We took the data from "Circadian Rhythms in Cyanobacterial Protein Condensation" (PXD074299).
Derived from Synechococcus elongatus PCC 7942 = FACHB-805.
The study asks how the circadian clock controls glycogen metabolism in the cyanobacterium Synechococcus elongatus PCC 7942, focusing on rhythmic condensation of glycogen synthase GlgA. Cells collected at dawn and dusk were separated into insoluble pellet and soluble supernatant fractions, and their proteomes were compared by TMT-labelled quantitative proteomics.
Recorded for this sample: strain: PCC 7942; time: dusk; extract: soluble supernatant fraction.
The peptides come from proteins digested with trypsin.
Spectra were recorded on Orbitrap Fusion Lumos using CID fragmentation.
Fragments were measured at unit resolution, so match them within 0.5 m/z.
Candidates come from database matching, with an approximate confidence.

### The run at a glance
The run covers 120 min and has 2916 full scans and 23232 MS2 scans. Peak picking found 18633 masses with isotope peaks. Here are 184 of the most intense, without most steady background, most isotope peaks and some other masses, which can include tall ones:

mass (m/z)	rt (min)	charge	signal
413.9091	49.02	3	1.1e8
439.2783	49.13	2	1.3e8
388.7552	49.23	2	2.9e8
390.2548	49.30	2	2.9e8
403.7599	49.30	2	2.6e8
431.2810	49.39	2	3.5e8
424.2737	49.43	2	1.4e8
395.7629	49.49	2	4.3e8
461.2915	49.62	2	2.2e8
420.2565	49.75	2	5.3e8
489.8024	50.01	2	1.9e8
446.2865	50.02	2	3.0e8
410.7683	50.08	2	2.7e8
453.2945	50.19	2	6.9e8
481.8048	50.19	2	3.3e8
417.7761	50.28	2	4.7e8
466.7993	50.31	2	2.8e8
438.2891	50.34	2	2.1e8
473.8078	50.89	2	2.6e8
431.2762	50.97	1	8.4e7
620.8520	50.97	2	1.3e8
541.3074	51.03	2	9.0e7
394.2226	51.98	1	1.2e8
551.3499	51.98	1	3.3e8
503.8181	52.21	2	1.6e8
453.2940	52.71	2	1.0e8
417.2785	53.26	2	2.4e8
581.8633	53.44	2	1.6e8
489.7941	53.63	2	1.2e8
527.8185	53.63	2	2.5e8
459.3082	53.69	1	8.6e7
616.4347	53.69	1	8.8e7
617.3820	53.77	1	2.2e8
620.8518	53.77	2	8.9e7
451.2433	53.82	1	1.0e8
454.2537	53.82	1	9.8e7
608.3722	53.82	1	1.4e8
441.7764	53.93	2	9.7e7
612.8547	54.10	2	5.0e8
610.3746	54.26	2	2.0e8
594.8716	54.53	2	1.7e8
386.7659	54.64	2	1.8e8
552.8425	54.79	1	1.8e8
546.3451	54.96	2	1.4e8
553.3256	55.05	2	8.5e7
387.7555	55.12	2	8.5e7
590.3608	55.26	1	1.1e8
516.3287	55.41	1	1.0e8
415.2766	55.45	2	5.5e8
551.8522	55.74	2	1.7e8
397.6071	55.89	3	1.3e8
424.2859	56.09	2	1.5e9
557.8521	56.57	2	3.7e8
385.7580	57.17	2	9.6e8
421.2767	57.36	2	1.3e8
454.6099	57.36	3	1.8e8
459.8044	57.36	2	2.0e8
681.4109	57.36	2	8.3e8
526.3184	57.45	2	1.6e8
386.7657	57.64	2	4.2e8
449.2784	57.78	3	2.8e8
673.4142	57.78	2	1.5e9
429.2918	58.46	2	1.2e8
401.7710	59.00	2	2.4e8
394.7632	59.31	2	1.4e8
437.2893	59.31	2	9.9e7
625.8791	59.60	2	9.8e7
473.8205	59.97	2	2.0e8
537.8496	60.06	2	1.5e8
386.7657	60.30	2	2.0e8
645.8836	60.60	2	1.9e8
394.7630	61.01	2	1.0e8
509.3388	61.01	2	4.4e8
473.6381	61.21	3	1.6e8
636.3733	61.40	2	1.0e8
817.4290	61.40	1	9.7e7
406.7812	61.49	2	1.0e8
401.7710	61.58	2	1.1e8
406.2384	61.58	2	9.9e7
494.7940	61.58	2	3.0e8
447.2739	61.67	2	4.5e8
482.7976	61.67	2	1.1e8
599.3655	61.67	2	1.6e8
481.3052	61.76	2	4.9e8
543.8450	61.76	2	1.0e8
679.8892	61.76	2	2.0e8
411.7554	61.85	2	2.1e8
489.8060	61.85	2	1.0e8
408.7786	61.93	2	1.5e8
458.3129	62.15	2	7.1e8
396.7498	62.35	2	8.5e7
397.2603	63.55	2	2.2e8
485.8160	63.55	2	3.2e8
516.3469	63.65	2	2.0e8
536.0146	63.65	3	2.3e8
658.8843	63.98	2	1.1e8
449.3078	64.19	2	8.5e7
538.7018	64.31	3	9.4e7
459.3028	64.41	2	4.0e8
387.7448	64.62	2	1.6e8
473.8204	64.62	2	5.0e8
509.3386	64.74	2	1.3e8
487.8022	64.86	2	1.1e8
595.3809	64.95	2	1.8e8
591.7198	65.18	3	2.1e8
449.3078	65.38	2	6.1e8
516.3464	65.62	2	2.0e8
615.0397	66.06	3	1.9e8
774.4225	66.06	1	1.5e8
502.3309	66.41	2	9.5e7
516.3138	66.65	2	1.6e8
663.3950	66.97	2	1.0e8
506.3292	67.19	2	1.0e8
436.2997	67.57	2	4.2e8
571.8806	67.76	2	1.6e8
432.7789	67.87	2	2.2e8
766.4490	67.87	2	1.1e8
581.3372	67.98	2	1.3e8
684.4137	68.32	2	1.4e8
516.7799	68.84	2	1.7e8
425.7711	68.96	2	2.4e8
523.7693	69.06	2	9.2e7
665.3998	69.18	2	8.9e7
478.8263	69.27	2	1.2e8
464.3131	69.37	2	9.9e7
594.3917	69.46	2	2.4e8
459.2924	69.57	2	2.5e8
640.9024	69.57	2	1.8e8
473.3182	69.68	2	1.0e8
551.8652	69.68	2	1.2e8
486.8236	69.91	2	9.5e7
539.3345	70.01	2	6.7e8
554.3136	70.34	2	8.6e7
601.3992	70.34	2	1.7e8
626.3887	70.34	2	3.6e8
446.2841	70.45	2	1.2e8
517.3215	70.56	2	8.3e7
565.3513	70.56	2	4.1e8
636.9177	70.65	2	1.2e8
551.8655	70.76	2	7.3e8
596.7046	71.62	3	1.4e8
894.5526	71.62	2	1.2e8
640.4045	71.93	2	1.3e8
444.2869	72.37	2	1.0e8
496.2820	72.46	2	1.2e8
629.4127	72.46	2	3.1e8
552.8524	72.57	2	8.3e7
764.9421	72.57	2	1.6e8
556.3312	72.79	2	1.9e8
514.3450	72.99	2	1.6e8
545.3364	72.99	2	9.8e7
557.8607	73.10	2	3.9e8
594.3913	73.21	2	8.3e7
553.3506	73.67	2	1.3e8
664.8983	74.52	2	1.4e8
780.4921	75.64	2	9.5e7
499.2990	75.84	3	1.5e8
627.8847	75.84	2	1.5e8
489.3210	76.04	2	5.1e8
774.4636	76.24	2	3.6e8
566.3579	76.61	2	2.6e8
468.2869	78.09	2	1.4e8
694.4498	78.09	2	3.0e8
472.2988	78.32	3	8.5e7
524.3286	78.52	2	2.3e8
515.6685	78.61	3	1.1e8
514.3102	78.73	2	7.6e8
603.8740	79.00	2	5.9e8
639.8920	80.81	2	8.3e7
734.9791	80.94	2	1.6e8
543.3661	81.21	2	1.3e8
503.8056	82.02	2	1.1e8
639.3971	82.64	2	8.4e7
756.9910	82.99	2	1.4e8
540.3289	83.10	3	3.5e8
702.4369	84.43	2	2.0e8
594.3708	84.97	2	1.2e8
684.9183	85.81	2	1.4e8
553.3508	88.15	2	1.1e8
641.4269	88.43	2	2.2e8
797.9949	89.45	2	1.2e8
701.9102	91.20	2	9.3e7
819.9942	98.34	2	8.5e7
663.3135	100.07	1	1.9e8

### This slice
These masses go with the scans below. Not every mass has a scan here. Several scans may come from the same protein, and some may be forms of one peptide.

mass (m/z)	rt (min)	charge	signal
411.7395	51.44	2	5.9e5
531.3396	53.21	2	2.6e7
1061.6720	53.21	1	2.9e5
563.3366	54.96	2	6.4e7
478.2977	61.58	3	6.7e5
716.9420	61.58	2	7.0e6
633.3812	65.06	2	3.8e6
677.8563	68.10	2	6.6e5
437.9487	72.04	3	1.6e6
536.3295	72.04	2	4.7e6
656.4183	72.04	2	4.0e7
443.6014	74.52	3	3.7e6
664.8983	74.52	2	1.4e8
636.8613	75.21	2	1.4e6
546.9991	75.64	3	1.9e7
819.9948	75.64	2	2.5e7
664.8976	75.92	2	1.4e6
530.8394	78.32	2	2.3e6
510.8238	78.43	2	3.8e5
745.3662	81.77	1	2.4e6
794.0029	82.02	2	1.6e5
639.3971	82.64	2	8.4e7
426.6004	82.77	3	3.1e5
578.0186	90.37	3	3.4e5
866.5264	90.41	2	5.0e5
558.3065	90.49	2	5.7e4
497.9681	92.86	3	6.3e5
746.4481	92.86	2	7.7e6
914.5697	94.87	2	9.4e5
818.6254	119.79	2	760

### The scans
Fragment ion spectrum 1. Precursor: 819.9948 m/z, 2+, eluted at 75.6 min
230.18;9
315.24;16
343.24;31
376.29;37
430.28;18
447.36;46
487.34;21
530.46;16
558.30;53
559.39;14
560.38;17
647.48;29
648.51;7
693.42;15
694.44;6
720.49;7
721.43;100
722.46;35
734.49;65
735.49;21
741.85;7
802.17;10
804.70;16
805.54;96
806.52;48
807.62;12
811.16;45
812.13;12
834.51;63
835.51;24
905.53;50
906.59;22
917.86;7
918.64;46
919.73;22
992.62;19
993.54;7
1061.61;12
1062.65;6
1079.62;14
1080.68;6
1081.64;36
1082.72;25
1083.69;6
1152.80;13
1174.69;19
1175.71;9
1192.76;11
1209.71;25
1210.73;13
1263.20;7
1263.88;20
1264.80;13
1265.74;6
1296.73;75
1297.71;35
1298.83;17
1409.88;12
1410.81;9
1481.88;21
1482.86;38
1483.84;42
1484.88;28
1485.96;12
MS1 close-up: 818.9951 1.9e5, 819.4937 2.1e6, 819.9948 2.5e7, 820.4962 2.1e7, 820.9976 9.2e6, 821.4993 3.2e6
Ion assignments: 376.29 -> y1 | 447.36 -> y2 | 560.38 -> y3 | 647.48 -> y4 | 734.49 -> y5 | 805.54 -> y6 | 918.64 -> y7 | 1081.64 -> y8 | 1152.80 -> y9 | 1209.71 -> y10 | 1296.73 -> y11 | 343.24 -> b1 | 430.28 -> b2 | 487.34 -> b3 | 558.30 -> b4 | 721.43 -> b5 | 834.51 -> b6 | 905.53 -> b7 | 992.62 -> b8 | 1079.62 -> b9 | 1192.76 -> b10 | 1263.88 -> b11 | 1061.61 -> b9-H2O | 1174.69 -> b10-H2O | 315.24 -> a1 | 530.46 -> a4 | 693.42 -> a5 | 811.16 -> p-H2O²⁺ | 559.39 -> b4 13C | 648.51 -> y4 13C | 722.46 -> b5 13C | 735.49 -> y5 13C | 806.52 -> y6 13C | 835.51 -> b6 13C | 906.59 -> b7 13C | 919.73 -> y7 13C | 993.54 -> b8 13C | 1062.65 -> b9-H2O 13C | 1080.68 -> b9 13C | 1082.72 -> y8 13C | 1175.71 -> b10-H2O 13C | 1210.73 -> y10 13C | 1264.80 -> b11 13C | 1297.71 -> y11 13C
Best candidate: (+229.16)-ISGAYIASSLAK(+229.16), confident

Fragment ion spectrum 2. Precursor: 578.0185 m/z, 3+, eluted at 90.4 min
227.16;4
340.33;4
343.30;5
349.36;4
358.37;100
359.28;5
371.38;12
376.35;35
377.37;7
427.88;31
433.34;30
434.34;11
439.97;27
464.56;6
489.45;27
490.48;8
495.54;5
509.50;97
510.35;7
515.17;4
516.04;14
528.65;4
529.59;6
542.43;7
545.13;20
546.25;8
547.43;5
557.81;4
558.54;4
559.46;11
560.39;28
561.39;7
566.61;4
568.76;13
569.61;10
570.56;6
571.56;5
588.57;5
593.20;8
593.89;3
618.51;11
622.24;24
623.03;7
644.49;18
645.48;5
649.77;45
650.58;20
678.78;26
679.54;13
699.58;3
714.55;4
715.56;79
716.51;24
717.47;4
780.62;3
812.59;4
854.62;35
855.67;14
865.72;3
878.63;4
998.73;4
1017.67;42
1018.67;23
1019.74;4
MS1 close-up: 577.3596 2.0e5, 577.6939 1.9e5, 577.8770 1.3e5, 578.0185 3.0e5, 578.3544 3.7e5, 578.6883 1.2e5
Ion assignments: 376.35 -> y1 | 489.45 -> y2 | 618.51 -> y3 | 715.56 -> y4 | 878.63 -> y5 | 439.97 -> y5²⁺ | 545.13 -> y7²⁺ | 649.77 -> y9²⁺ | 644.49 -> b4 | 371.38 -> b5²⁺ | 854.62 -> b6 | 427.88 -> b6²⁺ | 1017.67 -> b7 | 509.50 -> b7²⁺ | 622.24 -> b9²⁺ | 678.78 -> b10²⁺ | 358.37 -> y1-H2O or y4²⁺ | 377.37 -> y1 13C | 490.48 -> y2 13C | 645.48 -> b4 13C | 716.51 -> y4 13C | 855.67 -> b6 13C | 1018.67 -> b7 13C
Best candidate: (+229.16)-GFPLPLYPELK(+229.16), confident

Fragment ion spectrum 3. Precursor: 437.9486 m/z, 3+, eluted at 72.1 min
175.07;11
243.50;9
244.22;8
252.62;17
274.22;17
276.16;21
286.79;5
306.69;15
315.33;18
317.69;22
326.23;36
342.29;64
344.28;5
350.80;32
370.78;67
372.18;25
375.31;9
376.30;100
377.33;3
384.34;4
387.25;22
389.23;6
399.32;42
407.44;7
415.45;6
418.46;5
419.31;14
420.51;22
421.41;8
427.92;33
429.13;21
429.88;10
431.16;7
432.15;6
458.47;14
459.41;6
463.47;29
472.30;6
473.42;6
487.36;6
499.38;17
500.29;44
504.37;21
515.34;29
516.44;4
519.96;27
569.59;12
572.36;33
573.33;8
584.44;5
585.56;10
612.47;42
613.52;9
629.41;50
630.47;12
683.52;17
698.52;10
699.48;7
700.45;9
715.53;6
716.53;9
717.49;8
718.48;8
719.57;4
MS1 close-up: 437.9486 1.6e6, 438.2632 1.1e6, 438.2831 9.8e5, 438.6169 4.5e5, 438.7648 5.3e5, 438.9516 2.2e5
Ion assignments: 175.07 -> y1 | 274.22 -> y2 | 387.25 -> y3 | 458.47 -> y4 | 515.34 -> y5 | 572.36 -> y6 | 286.79 -> y6²⁺ | 629.41 -> y7 | 315.33 -> y7²⁺ | 700.45 -> y8 | 350.80 -> y8²⁺ | 407.44 -> y9²⁺ | 499.38 -> b3 | 612.47 -> b4 | 683.52 -> b5 | 370.78 -> b6²⁺ | 399.32 -> b7²⁺ | 427.92 -> b8²⁺ | 463.47 -> b9²⁺ | 519.96 -> b10²⁺ | 569.59 -> b11²⁺ | 584.44 -> a4 | 516.44 -> y5 13C | 573.33 -> y6 13C | 613.52 -> b4 13C | 630.47 -> y7 13C
Best candidate: (+229.16)-GIVLAGGGALVR, confident

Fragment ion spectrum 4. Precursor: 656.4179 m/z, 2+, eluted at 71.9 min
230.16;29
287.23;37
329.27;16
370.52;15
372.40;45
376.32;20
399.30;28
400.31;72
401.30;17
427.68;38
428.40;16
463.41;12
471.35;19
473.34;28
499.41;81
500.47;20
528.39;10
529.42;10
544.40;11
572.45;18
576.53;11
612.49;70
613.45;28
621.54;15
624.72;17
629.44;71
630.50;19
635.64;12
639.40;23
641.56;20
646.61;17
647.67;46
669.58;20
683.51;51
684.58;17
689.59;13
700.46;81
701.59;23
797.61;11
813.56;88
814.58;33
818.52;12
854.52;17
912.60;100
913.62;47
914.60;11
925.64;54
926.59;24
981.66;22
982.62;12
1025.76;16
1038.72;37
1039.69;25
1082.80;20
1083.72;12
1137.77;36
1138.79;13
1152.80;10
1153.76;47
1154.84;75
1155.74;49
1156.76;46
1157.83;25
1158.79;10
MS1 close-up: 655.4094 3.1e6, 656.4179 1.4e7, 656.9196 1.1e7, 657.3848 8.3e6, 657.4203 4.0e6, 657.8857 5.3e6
The same neutral mass as scan 3, in a different charge state and at about the same time. Shared peaks include scan 3's b3, b4, b5, y6, y7 and y8.
Ion assignments: 572.45 -> y6 | 629.44 -> y7 | 700.46 -> y8 | 813.56 -> y9 | 912.60 -> y10 | 1025.76 -> y11 | 287.23 -> b1 | 400.31 -> b2 | 499.41 -> b3 | 612.49 -> b4 | 683.51 -> b5 | 797.61 -> b7 | 854.52 -> b8 | 925.64 -> b9 | 1038.72 -> b10 | 1137.77 -> b11 | 372.40 -> a2 | 471.35 -> a3 | 647.67 -> p-H2O²⁺ | 401.30 -> b2 13C | 500.47 -> b3 13C | 613.45 -> b4 13C | 630.50 -> y7 13C | 684.58 -> b5 13C | 701.59 -> y8 13C | 814.58 -> y9 13C | 913.62 -> y10 13C | 926.59 -> b9 13C | 1039.69 -> b10 13C | 1138.79 -> b11 13C
Best candidate: (+229.16)-GIVLAGGGALVR, confident

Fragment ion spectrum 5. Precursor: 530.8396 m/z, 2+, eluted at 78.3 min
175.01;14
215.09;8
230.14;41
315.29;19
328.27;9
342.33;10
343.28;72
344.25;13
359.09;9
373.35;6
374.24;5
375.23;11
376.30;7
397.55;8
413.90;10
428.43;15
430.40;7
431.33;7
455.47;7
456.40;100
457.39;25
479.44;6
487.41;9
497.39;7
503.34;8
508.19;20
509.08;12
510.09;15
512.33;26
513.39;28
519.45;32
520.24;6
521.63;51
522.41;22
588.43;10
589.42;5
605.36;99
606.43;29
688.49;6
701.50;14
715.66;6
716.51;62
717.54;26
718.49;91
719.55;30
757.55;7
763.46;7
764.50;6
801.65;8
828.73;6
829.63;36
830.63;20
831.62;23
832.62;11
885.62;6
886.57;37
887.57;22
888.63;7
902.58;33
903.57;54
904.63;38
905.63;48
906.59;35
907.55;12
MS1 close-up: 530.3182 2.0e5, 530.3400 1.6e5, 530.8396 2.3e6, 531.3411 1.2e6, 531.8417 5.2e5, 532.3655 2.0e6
Ion assignments: 508.19 -> y4 | 605.36 -> y5 | 718.49 -> y6 | 343.28 -> b1 | 456.40 -> b2 | 716.51 -> b4 | 829.63 -> b5 | 886.57 -> b6 | 215.09 -> y2-NH3 | 328.27 -> y3-NH3 | 315.29 -> a1 | 428.43 -> a2 | 688.49 -> a4 | 521.63 -> p-H2O²⁺ | 457.39 -> b2 13C | 606.43 -> y5 13C | 717.54 -> b4 13C | 719.55 -> y6 13C | 830.63 -> b5 13C | 887.57 -> b6 13C
Best candidate: (+229.16)-LLPYLGR, confident

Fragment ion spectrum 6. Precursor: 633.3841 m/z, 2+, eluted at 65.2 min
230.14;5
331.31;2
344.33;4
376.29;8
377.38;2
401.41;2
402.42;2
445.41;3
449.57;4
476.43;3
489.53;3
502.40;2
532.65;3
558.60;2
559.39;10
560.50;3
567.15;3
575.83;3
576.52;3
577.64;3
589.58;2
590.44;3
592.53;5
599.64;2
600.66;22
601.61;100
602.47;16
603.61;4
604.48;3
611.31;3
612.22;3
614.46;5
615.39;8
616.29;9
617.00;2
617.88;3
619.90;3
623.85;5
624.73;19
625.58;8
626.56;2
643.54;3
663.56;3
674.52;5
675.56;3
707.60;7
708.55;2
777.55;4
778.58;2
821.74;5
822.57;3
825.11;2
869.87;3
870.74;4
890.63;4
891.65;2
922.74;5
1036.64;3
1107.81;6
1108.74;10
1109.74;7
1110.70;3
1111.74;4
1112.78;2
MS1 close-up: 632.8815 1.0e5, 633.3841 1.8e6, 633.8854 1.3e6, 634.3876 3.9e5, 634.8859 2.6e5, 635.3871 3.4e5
Ion assignments: 376.29 -> y1 | 489.53 -> y2 | 674.52 -> y4 | 821.74 -> y5 | 922.74 -> y6 | 344.33 -> b1 | 445.41 -> b2 | 592.53 -> b3 | 663.56 -> b4 | 777.55 -> b5 | 890.63 -> b6 | 624.73 -> p-H2O²⁺ | 377.38 -> y1 13C | 675.56 -> y4 13C | 778.58 -> b5 13C | 822.57 -> y5 13C | 891.65 -> b6 13C
Best candidate: (+229.16)-NTFANIK(+229.16), fairly confident

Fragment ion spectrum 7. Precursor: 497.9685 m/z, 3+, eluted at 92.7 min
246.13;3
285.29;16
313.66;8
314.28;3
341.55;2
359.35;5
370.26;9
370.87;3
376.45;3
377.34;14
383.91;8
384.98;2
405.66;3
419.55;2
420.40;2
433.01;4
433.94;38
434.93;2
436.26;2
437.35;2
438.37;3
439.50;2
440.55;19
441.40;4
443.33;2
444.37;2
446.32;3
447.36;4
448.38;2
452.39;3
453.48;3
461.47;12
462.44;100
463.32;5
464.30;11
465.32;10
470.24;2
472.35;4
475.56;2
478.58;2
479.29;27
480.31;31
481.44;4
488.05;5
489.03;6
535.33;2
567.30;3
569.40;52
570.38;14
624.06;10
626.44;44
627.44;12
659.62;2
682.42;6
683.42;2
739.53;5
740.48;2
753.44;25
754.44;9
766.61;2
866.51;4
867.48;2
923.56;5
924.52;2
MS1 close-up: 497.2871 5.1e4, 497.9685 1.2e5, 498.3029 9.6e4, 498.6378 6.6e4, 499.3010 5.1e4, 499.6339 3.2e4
Ion assignments: 246.13 -> y2 | 359.35 -> y3 | 472.35 -> y4 | 569.40 -> y5 | 285.29 -> y5²⁺ | 626.44 -> y6 | 313.66 -> y6²⁺ | 739.53 -> y7 | 479.29 -> y9²⁺ | 535.33 -> b3 | 682.42 -> b4 | 753.44 -> b5 | 377.34 -> b5²⁺ | 866.51 -> b6 | 433.94 -> b6²⁺ | 923.56 -> b7 | 462.44 -> b7²⁺ | 624.06 -> b10²⁺ | 659.62 -> b11²⁺ | 370.26 -> y7²⁺ or b2-H2O | 570.38 -> y5 13C | 627.44 -> y6 13C | 683.42 -> b4 13C | 740.48 -> y7 13C | 754.44 -> b5 13C | 867.48 -> b6 13C | 924.52 -> b7 13C
Best candidate: (+229.16)-ASFFAIGPLLAR, confident

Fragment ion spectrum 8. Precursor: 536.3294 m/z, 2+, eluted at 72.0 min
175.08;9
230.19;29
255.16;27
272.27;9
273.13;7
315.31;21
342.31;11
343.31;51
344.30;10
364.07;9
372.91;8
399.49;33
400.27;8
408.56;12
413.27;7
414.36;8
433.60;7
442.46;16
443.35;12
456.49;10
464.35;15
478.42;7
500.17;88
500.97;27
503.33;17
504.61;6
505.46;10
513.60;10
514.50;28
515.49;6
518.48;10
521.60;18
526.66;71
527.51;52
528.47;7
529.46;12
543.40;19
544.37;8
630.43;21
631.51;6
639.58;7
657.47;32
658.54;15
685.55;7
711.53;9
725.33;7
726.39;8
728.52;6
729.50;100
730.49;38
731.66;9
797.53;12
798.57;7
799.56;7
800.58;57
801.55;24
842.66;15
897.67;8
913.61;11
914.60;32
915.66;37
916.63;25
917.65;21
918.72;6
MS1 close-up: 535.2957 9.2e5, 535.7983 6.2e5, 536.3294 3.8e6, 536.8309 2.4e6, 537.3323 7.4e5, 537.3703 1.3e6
Ion assignments: 175.08 -> y1 | 272.27 -> y2 | 442.46 -> y4 | 543.40 -> y5 | 729.50 -> y6 | 529.46 -> b2 | 630.43 -> b3 | 800.58 -> b5 | 897.67 -> b6 | 711.53 -> b4-H2O | 315.31 -> a1 | 343.31 -> y3 or b1 | 544.37 -> y5 13C | 631.51 -> b3 13C | 730.49 -> y6 13C | 801.55 -> b5 13C
Best candidate: (+229.16)-LWTVAPR, confident

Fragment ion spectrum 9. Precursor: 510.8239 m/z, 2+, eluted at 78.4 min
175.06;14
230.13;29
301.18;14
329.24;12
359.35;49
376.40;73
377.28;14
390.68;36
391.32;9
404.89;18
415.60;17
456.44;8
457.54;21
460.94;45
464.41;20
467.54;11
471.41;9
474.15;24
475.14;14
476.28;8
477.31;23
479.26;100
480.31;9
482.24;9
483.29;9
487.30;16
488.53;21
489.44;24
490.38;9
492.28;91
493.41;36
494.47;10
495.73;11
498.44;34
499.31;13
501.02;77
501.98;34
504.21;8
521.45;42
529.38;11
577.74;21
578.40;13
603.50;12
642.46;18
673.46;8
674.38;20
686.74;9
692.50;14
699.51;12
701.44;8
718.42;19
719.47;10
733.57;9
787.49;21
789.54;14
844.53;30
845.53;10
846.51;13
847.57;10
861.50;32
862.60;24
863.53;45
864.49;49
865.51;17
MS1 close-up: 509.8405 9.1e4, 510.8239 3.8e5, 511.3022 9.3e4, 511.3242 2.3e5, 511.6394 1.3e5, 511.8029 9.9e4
Ion assignments: nothing assigned
Best candidate: no reliable match

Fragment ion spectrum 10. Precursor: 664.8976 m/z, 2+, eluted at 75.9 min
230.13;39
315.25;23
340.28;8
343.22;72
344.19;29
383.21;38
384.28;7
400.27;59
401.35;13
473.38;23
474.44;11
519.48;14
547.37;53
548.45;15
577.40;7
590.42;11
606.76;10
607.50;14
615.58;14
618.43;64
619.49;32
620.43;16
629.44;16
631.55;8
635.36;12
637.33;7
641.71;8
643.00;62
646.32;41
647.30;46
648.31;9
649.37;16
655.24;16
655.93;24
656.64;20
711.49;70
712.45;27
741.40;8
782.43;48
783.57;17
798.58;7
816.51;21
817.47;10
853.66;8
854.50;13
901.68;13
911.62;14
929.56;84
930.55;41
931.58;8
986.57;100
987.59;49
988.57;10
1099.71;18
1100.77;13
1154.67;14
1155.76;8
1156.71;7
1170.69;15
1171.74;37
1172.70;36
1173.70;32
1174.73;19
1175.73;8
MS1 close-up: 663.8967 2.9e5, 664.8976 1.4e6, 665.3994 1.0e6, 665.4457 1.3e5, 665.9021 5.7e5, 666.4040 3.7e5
Ion assignments: 711.49 -> y7 | 782.43 -> y8 | 929.56 -> y9 | 986.57 -> y10 | 343.22 -> b1 | 547.37 -> b3 | 618.43 -> b4 | 816.51 -> b6 | 1154.67 -> b10 | 798.58 -> b6-H2O | 911.62 -> b7-H2O | 315.25 -> a1 | 519.48 -> a3 | 590.42 -> a4 | 400.27 -> y4 or b2 | 655.93 -> p-H2O²⁺ | 548.45 -> b3 13C | 619.49 -> b4 13C | 712.45 -> y7 13C | 783.57 -> y8 13C | 817.47 -> b6 13C | 930.55 -> y9 13C | 987.59 -> y10 13C | 1155.76 -> b10 13C
Best candidate: (+229.16)-LGFAPTIPGAR, confident

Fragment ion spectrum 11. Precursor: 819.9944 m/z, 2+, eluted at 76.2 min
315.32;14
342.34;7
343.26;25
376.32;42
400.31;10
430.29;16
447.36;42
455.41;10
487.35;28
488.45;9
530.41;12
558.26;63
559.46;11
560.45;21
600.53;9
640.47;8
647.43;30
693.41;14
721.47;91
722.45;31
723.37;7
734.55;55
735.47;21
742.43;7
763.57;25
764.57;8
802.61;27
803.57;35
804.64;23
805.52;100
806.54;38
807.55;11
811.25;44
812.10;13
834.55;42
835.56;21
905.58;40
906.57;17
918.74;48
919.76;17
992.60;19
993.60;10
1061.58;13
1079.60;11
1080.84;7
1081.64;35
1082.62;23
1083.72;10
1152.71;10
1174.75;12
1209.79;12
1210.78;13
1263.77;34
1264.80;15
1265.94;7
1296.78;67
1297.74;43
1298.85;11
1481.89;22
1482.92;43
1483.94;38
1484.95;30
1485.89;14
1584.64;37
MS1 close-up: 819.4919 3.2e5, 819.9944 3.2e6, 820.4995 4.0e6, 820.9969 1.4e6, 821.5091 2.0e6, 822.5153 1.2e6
The same precursor as scan 1. Recurring here: scan 1's y4, y5, y6, y7, y8, y9, y10 and y11.
Ion assignments: 376.32 -> y1 | 447.36 -> y2 | 560.45 -> y3 | 647.43 -> y4 | 734.55 -> y5 | 805.52 -> y6 | 918.74 -> y7 | 1081.64 -> y8 | 1152.71 -> y9 | 1209.79 -> y10 | 1296.78 -> y11 | 343.26 -> b1 | 430.29 -> b2 | 487.35 -> b3 | 558.26 -> b4 | 721.47 -> b5 | 834.55 -> b6 | 905.58 -> b7 | 992.60 -> b8 | 1079.60 -> b9 | 1263.77 -> b11 | 1061.58 -> b9-H2O | 1174.75 -> b10-H2O | 315.32 -> a1 | 530.41 -> a4 | 693.41 -> a5 | 811.25 -> p-H2O²⁺ | 488.45 -> b3 13C | 559.46 -> b4 13C | 722.45 -> b5 13C | 735.47 -> y5 13C | 806.54 -> y6 13C | 835.56 -> b6 13C | 906.57 -> b7 13C | 919.76 -> y7 13C | 993.60 -> b8 13C | 1082.62 -> y8 13C | 1264.80 -> b11 13C | 1297.74 -> y11 13C
Best candidate: (+229.16)-ISGAYIASSLAK(+229.16), confident

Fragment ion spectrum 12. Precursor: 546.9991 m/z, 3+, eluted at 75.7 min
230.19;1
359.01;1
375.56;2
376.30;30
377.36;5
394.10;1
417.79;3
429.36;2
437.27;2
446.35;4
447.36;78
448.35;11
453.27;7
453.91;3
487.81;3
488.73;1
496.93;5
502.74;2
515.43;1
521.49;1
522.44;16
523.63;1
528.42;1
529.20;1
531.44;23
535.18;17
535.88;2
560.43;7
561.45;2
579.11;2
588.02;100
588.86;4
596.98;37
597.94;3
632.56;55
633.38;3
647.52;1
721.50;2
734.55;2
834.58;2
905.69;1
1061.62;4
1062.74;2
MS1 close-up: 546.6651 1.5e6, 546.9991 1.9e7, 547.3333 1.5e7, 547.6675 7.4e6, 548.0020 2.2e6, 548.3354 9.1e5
Same neutral mass as scan 1, in a different charge state and at about the same time. Recurring here: scan 1's y1, y2 and y3.
Ion assignments: 376.30 -> y1 | 447.36 -> y2 | 560.43 -> y3 | 417.79 -> b6²⁺ | 453.27 -> b7²⁺ | 496.93 -> b8²⁺ | 596.98 -> b10²⁺ | 632.56 -> b11²⁺ | 429.36 -> y2-H2O | 487.81 -> b8-H2O²⁺ | 1061.62 -> b9-H2O | 531.44 -> b9-H2O²⁺ | 588.02 -> b10-H2O²⁺ | 377.36 -> y1 13C | 448.35 -> y2 13C | 561.45 -> y3 13C | 1062.74 -> b9-H2O 13C
Best candidate: (+229.16)-ISGAYIASSLAK(+229.16), confident

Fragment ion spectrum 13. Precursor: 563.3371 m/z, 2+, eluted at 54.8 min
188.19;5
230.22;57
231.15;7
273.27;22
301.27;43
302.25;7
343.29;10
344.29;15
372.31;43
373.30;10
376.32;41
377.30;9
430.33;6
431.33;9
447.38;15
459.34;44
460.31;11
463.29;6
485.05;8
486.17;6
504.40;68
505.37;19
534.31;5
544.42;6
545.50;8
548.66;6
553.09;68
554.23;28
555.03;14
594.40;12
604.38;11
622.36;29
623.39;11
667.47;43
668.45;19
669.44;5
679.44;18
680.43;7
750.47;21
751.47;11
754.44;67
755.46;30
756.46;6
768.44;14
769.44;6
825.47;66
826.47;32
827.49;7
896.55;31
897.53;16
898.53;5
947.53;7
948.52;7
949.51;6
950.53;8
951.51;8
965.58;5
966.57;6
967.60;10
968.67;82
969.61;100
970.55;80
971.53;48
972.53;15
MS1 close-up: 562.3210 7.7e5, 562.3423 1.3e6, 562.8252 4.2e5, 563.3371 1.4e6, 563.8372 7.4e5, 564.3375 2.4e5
Ion assignments: 376.32 -> y1 | 447.38 -> y2 | 504.40 -> y3 | 667.47 -> y4 | 754.44 -> y5 | 825.47 -> y6 | 301.27 -> b1 | 372.31 -> b2 | 459.34 -> b3 | 622.36 -> b4 | 679.44 -> b5 | 750.47 -> b6 | 430.33 -> y2-NH3 | 604.38 -> b4-H2O | 273.27 -> a1 | 344.29 -> a2 | 431.33 -> a3 | 594.40 -> a4 | 373.30 -> b2 13C | 377.30 -> y1 13C | 460.31 -> b3 13C | 505.37 -> y3 13C | 623.39 -> b4 13C | 668.45 -> y4 13C | 680.43 -> b5 13C | 751.47 -> b6 13C | 755.46 -> y5 13C | 826.47 -> y6 13C
Best candidate: (+229.16)-AASYGAK(+229.16), confident

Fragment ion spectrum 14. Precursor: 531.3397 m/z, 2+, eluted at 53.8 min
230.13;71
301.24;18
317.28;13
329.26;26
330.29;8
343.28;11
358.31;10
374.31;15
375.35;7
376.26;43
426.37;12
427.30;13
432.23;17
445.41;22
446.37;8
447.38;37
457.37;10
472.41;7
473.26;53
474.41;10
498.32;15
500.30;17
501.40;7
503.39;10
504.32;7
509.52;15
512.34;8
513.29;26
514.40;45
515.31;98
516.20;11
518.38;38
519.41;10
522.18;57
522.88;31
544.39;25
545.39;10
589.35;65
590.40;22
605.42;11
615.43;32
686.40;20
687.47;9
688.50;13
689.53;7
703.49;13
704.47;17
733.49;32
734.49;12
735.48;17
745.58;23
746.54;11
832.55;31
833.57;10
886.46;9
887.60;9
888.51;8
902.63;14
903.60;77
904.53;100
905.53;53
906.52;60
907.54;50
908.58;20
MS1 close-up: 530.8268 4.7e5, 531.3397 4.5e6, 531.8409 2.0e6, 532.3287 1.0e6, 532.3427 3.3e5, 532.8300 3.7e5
Ion assignments: 376.26 -> y1 | 447.38 -> y2 | 518.38 -> y3 | 589.35 -> y4 | 688.50 -> y5 | 745.58 -> y6 | 317.28 -> b1 | 374.31 -> b2 | 473.26 -> b3 | 544.39 -> b4 | 615.43 -> b5 | 686.40 -> b6 | 358.31 -> y1-H2O | 500.30 -> y3-H2O | 445.41 -> a3 | 522.18 -> p-H2O²⁺ | 474.41 -> b3 13C | 519.41 -> y3 13C | 545.39 -> b4 13C | 590.40 -> y4 13C | 687.47 -> b6 13C | 689.53 -> y5 13C | 746.54 -> y6 13C
Best candidate: (+229.16)-SGVAAAK(+229.16), confident

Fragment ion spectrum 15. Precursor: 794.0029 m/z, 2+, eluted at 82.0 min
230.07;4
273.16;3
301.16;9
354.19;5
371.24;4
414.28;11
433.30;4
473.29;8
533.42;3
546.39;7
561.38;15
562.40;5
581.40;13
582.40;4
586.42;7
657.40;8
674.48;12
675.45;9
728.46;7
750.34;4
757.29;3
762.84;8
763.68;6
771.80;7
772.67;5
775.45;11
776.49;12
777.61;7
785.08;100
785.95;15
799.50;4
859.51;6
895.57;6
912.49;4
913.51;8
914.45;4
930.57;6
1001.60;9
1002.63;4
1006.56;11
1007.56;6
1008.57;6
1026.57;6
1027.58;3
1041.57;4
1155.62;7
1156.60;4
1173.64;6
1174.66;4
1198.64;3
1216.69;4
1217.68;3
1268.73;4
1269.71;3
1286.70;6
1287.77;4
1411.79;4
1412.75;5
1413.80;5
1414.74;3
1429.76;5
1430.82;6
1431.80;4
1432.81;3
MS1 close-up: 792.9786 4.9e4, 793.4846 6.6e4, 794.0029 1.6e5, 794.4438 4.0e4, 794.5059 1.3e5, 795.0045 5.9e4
Ion assignments: 433.30 -> y2 | 546.39 -> y3 | 675.45 -> y4 | 859.51 -> y6 | 930.57 -> y7 | 1001.60 -> y8 | 1286.70 -> y11 | 301.16 -> b1 | 473.29 -> b3 | 586.42 -> b4 | 657.40 -> b5 | 728.46 -> b6 | 799.50 -> b7 | 1041.57 -> b9 | 913.51 -> y7-NH3 | 1268.73 -> y11-H2O | 273.16 -> a1 | 785.08 -> p-H2O²⁺ | 914.45 -> y7-NH3 13C | 1002.63 -> y8 13C | 1287.77 -> y11 13C
Best candidate: (+229.16)-ATAIAAAIELGK(+229.16), fairly confident

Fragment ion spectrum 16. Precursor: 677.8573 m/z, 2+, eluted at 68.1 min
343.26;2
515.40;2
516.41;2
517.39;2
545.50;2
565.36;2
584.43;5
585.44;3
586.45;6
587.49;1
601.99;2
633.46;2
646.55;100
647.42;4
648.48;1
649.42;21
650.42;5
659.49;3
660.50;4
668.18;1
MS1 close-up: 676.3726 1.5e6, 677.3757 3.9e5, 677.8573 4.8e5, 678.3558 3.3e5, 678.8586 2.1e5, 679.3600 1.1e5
Ion assignments: nothing assigned
Best candidate: none found

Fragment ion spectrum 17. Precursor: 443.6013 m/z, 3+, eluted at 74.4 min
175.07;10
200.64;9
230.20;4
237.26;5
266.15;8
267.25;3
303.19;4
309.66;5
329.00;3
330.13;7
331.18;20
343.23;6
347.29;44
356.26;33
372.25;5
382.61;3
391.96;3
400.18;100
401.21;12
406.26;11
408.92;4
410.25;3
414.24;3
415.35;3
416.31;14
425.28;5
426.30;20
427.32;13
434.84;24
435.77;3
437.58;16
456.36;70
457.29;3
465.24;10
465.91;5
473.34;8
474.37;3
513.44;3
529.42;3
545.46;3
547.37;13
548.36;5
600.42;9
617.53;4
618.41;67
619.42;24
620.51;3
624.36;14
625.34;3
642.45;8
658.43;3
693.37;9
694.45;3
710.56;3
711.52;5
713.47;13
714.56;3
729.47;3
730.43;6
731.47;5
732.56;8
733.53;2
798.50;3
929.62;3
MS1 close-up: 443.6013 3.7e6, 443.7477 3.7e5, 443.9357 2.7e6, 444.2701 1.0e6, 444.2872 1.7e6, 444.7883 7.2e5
Same neutral mass as scan 10, at another charge. Recurring here: scan 10's b1, b3, b4 and y7.
Ion assignments: 175.07 -> y1 | 303.19 -> y3 | 711.52 -> y7 | 356.26 -> y7²⁺ | 343.23 -> b1 | 547.37 -> b3 | 618.41 -> b4 | 693.37 -> y7-H2O | 347.29 -> y7-H2O²⁺ | 600.42 -> b4-H2O | 372.25 -> a2 | 200.64 -> y4²⁺ or b2²⁺ | 400.18 -> y4 or b2 | 456.36 -> b7-H2O²⁺ or y9-H2O²⁺ | 465.24 -> y9²⁺ or b7²⁺ | 437.58 -> p-H2O³⁺ | 548.36 -> b3 13C | 619.42 -> b4 13C | 694.45 -> y7-H2O 13C
Best candidate: (+229.16)-LGFAPTIPGAR, confident

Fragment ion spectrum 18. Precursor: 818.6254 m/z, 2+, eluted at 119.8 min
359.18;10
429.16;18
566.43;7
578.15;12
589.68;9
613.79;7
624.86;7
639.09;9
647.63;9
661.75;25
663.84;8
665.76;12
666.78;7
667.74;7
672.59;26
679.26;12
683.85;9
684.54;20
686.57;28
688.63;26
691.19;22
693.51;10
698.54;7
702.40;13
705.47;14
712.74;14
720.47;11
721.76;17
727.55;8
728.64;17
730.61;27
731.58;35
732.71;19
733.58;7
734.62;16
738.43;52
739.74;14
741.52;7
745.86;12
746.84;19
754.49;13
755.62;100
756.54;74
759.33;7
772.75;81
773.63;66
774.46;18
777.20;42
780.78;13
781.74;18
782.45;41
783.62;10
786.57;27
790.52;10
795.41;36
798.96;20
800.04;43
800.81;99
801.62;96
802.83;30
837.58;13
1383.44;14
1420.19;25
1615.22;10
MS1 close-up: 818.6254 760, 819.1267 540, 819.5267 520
Ion assignments: nothing assigned
Best candidate: unknown

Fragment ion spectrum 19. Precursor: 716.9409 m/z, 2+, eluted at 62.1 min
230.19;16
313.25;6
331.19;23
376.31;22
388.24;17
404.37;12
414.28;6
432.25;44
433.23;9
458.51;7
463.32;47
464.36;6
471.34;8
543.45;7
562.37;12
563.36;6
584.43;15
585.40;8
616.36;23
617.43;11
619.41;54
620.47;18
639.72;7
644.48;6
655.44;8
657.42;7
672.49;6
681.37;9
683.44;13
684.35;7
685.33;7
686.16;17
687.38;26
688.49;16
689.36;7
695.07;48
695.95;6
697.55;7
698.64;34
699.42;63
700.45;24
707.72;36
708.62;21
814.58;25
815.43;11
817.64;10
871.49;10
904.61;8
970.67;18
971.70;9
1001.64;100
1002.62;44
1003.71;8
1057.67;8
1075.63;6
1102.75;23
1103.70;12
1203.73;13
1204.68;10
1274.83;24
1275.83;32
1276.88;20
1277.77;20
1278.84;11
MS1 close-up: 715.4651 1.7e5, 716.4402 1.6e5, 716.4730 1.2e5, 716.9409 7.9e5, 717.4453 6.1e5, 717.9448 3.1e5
Ion assignments: 376.31 -> y1 | 463.32 -> y2 | 562.37 -> y3 | 619.41 -> y4 | 817.64 -> y6 | 904.61 -> y7 | 1001.64 -> y8 | 1102.75 -> y9 | 331.19 -> b1 | 432.25 -> b2 | 616.36 -> b4 | 814.58 -> b6 | 871.49 -> b7 | 970.67 -> b8 | 1057.67 -> b9 | 414.28 -> b2-H2O | 697.55 -> b5-H2O | 404.37 -> a2 | 707.72 -> p-H2O²⁺ | 433.23 -> b2 13C | 464.36 -> y2 13C | 617.43 -> b4 13C | 620.47 -> y4 13C | 815.43 -> b6 13C | 971.70 -> b8 13C | 1002.62 -> y8 13C | 1103.70 -> y9 13C
Best candidate: (+229.16)-TTPSVVGVSK(+229.16), confident

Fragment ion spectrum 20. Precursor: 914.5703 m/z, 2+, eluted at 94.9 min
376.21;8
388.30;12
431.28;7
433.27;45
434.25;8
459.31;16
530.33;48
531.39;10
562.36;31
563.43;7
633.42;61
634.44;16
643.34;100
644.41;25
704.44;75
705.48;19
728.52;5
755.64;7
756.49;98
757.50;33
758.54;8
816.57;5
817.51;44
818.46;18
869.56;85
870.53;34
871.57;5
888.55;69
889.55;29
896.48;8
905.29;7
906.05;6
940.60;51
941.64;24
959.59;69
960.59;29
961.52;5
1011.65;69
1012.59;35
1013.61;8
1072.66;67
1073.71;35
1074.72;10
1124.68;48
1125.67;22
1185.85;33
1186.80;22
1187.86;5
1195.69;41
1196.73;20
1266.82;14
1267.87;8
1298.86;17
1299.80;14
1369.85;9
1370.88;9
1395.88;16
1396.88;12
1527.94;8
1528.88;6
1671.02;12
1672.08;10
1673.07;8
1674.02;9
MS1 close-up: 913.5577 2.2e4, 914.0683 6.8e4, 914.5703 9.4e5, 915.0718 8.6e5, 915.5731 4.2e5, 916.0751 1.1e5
Ion assignments: 376.21 -> y1 | 433.27 -> y2 | 562.36 -> y3 | 633.42 -> y4 | 704.44 -> y5 | 817.51 -> y6 | 888.55 -> y7 | 959.59 -> y8 | 1072.66 -> y9 | 1185.85 -> y10 | 1298.86 -> y11 | 1369.85 -> y12 | 1527.94 -> y14 | 388.30 -> b2 | 459.31 -> b3 | 530.33 -> b4 | 643.34 -> b5 | 756.49 -> b6 | 869.56 -> b7 | 940.60 -> b8 | 1011.65 -> b9 | 1124.68 -> b10 | 1195.69 -> b11 | 1266.82 -> b12 | 1395.88 -> b13 | 755.64 -> y14-H2O²⁺ | 431.28 -> a3 | 728.52 -> a6 | 434.25 -> y2 13C | 531.39 -> b4 13C | 563.43 -> y3 13C | 634.44 -> y4 13C | 644.41 -> b5 13C | 705.48 -> y5 13C | 757.50 -> b6 13C | 818.46 -> y6 13C | 870.53 -> b7 13C | 889.55 -> y7 13C | 941.64 -> b8 13C | 960.59 -> y8 13C | 1012.59 -> b9 13C | 1073.71 -> y9 13C | 1125.67 -> b10 13C | 1186.80 -> y10 13C | 1196.73 -> b11 13C | 1267.87 -> b12 13C | 1299.80 -> y11 13C | 1370.88 -> y12 13C | 1396.88 -> b13 13C | 1528.88 -> y14 13C
Best candidate: (+229.16)-ASAALILAALAAEGK(+229.16), confident

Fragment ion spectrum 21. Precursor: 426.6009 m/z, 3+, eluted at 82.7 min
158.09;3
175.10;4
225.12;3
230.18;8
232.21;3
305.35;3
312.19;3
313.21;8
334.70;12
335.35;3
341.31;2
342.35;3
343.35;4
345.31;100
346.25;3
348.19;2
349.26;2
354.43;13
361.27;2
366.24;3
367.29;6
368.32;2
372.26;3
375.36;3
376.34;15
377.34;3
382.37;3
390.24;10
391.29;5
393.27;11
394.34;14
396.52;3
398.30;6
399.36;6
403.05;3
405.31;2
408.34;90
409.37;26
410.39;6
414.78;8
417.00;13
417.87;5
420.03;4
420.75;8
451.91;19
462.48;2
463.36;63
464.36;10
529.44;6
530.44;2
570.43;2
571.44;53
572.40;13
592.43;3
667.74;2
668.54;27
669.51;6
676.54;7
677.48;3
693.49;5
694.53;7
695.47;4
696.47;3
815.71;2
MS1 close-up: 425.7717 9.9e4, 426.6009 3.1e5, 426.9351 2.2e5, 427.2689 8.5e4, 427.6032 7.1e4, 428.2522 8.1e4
Ion assignments: 376.34 -> y1 | 463.36 -> y2 | 354.43 -> y4²⁺ | 343.35 -> b1 | 571.44 -> b3 | 668.54 -> b4 | 334.70 -> b4²⁺ | 408.34 -> b5²⁺ | 451.91 -> b6²⁺ | 592.43 -> y3-H2O | 345.31 -> y4-H2O²⁺ | 377.34 -> y1 13C | 464.36 -> y2 13C | 572.40 -> b3 13C | 669.51 -> b4 13C
Best candidate: (+229.16)-LLDPFSK(+229.16), fairly confident

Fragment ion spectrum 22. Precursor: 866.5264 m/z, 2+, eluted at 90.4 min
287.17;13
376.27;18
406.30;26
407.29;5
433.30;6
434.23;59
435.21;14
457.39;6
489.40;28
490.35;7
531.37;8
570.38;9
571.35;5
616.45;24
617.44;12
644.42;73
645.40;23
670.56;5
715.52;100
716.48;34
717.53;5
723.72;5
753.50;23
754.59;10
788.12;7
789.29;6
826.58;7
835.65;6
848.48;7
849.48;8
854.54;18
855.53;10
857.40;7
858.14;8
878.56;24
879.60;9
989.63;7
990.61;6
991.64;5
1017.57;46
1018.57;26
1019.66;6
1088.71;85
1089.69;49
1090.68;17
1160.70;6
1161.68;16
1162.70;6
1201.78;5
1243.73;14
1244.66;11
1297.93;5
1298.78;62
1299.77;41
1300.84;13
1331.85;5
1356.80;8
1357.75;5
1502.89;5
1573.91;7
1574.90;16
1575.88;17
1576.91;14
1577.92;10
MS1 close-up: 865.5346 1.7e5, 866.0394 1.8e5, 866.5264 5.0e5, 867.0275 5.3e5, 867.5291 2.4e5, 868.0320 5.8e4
Same neutral mass as scan 2, in a different charge state and at about the same time. The peaks in common include scan 2's b4, b6, b7, y1, y2, y4 and y5.
Ion assignments: 376.27 -> y1 | 489.40 -> y2 | 715.52 -> y4 | 878.56 -> y5 | 1088.71 -> y7 | 1201.78 -> y8 | 1298.78 -> y9 | 723.72 -> y10²⁺ | 287.17 -> b1 | 434.23 -> b2 | 531.37 -> b3 | 644.42 -> b4 | 854.54 -> b6 | 1017.57 -> b7 | 1243.73 -> b9 | 1356.80 -> b10 | 406.30 -> a2 | 616.45 -> a4 | 826.58 -> a6 | 989.63 -> a7 | 435.21 -> b2 13C | 490.35 -> y2 13C | 645.40 -> b4 13C | 716.48 -> y4 13C | 855.53 -> b6 13C | 879.60 -> y5 13C | 1018.57 -> b7 13C | 1089.69 -> y7 13C | 1244.66 -> b9 13C | 1299.77 -> y9 13C | 1357.75 -> b10 13C
Best candidate: (+229.16)-GFPLPLYPELK(+229.16), confident

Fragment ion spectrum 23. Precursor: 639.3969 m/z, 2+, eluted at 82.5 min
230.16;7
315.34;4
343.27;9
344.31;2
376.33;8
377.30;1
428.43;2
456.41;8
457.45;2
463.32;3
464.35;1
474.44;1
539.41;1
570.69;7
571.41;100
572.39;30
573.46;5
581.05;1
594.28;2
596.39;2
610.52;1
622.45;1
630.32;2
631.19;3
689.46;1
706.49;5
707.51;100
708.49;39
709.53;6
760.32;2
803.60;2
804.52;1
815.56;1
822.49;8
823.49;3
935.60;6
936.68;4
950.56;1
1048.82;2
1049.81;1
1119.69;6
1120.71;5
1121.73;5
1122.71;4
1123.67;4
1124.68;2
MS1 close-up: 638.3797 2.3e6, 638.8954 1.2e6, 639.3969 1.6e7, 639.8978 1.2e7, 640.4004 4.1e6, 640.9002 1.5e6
Same neutral mass as scan 21, at another charge and at about the same time. Recurring here: that scan's b1, b3, y1 and y2.
Ion assignments: 376.33 -> y1 | 463.32 -> y2 | 707.51 -> y4 | 822.49 -> y5 | 935.60 -> y6 | 343.27 -> b1 | 456.41 -> b2 | 571.41 -> b3 | 815.56 -> b5 | 315.34 -> a1 | 428.43 -> a2 | 377.30 -> y1 13C | 457.45 -> b2 13C | 464.35 -> y2 13C | 572.39 -> b3 13C | 708.49 -> y4 13C | 823.49 -> y5 13C | 936.68 -> y6 13C
Best candidate: (+229.16)-LLDPFSK(+229.16), confident

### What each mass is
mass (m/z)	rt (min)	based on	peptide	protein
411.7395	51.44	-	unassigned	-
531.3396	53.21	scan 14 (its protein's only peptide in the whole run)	(+229.16)-SGVAAAK(+229.16)	Gas vesicle protein (Q31SD0) (rests on one peptide)
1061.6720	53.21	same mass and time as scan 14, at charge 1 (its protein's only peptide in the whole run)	(+229.16)-SGVAAAK(+229.16)	Gas vesicle protein (Q31SD0) (rests on one peptide)
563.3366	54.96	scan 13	(+229.16)-AASYGAK(+229.16)	Glutathione reductase (Q31PZ6)
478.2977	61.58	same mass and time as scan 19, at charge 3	(+229.16)-TTPSVVGVSK(+229.16)	dnaK3 (or a close relative)
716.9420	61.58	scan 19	(+229.16)-TTPSVVGVSK(+229.16)	dnaK3 (or a close relative)
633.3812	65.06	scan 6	(+229.16)-NTFANIK(+229.16)	dnaK3 (or a close relative)
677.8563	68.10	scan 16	unassigned	-
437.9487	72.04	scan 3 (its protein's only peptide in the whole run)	(+229.16)-GIVLAGGGALVR	mreB (rests on one peptide)
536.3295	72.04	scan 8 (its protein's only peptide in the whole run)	(+229.16)-LWTVAPR	Beta-carotene 15,15'-dioxygenase (Q31RU1) (rests on one peptide)
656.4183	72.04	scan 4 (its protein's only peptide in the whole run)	(+229.16)-GIVLAGGGALVR	mreB (rests on one peptide)
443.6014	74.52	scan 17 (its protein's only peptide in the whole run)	(+229.16)-LGFAPTIPGAR	rpsD (rests on one peptide)
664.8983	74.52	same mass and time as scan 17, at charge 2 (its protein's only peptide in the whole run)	(+229.16)-LGFAPTIPGAR	rpsD (rests on one peptide)
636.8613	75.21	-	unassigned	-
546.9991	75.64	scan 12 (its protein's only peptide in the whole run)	(+229.16)-ISGAYIASSLAK(+229.16)	ilvE (rests on one peptide)
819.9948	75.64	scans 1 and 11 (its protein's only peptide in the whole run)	(+229.16)-ISGAYIASSLAK(+229.16)	ilvE (rests on one peptide)
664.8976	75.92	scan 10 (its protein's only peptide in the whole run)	(+229.16)-LGFAPTIPGAR	rpsD (rests on one peptide)
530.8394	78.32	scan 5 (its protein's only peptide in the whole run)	(+229.16)-LLPYLGR	ATPase (Q31Q55) (rests on one peptide)
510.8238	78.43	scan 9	unassigned	-
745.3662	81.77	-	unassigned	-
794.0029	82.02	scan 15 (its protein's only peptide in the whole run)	(+229.16)-ATAIAAAIELGK(+229.16)	DNA repair protein RadC (Q31NW2) (rests on one peptide)
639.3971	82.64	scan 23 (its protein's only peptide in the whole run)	(+229.16)-LLDPFSK(+229.16)	Secretion protein HlyD (Q31KM1) (rests on one peptide)
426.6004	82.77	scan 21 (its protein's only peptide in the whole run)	(+229.16)-LLDPFSK(+229.16)	Secretion protein HlyD (Q31KM1) (rests on one peptide)
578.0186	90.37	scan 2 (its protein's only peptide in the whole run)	(+229.16)-GFPLPLYPELK(+229.16)	sqdX (rests on one peptide)
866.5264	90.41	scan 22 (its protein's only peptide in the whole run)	(+229.16)-GFPLPLYPELK(+229.16)	sqdX (rests on one peptide)
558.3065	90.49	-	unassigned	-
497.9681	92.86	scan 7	(+229.16)-ASFFAIGPLLAR	murA
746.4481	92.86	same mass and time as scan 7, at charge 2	(+229.16)-ASFFAIGPLLAR	murA
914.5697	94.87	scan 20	(+229.16)-ASAALILAALAAEGK(+229.16)	murA
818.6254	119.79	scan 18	unassigned	-

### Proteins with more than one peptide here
- Scans 6 and 19: 2 peptides of Chaperone protein dnaK3 (dnaK3, P50022). These scans cover residues 35-44 and 64-70 of its 749 residues. Each could also come from a close relative.
- Scans 7 and 20: 2 peptides of UDP-N-acetylglucosamine 1-carboxyvinyltransferase (murA, Q31QC2). These scans cover residues 65-76 and 348-362 of its 395 residues.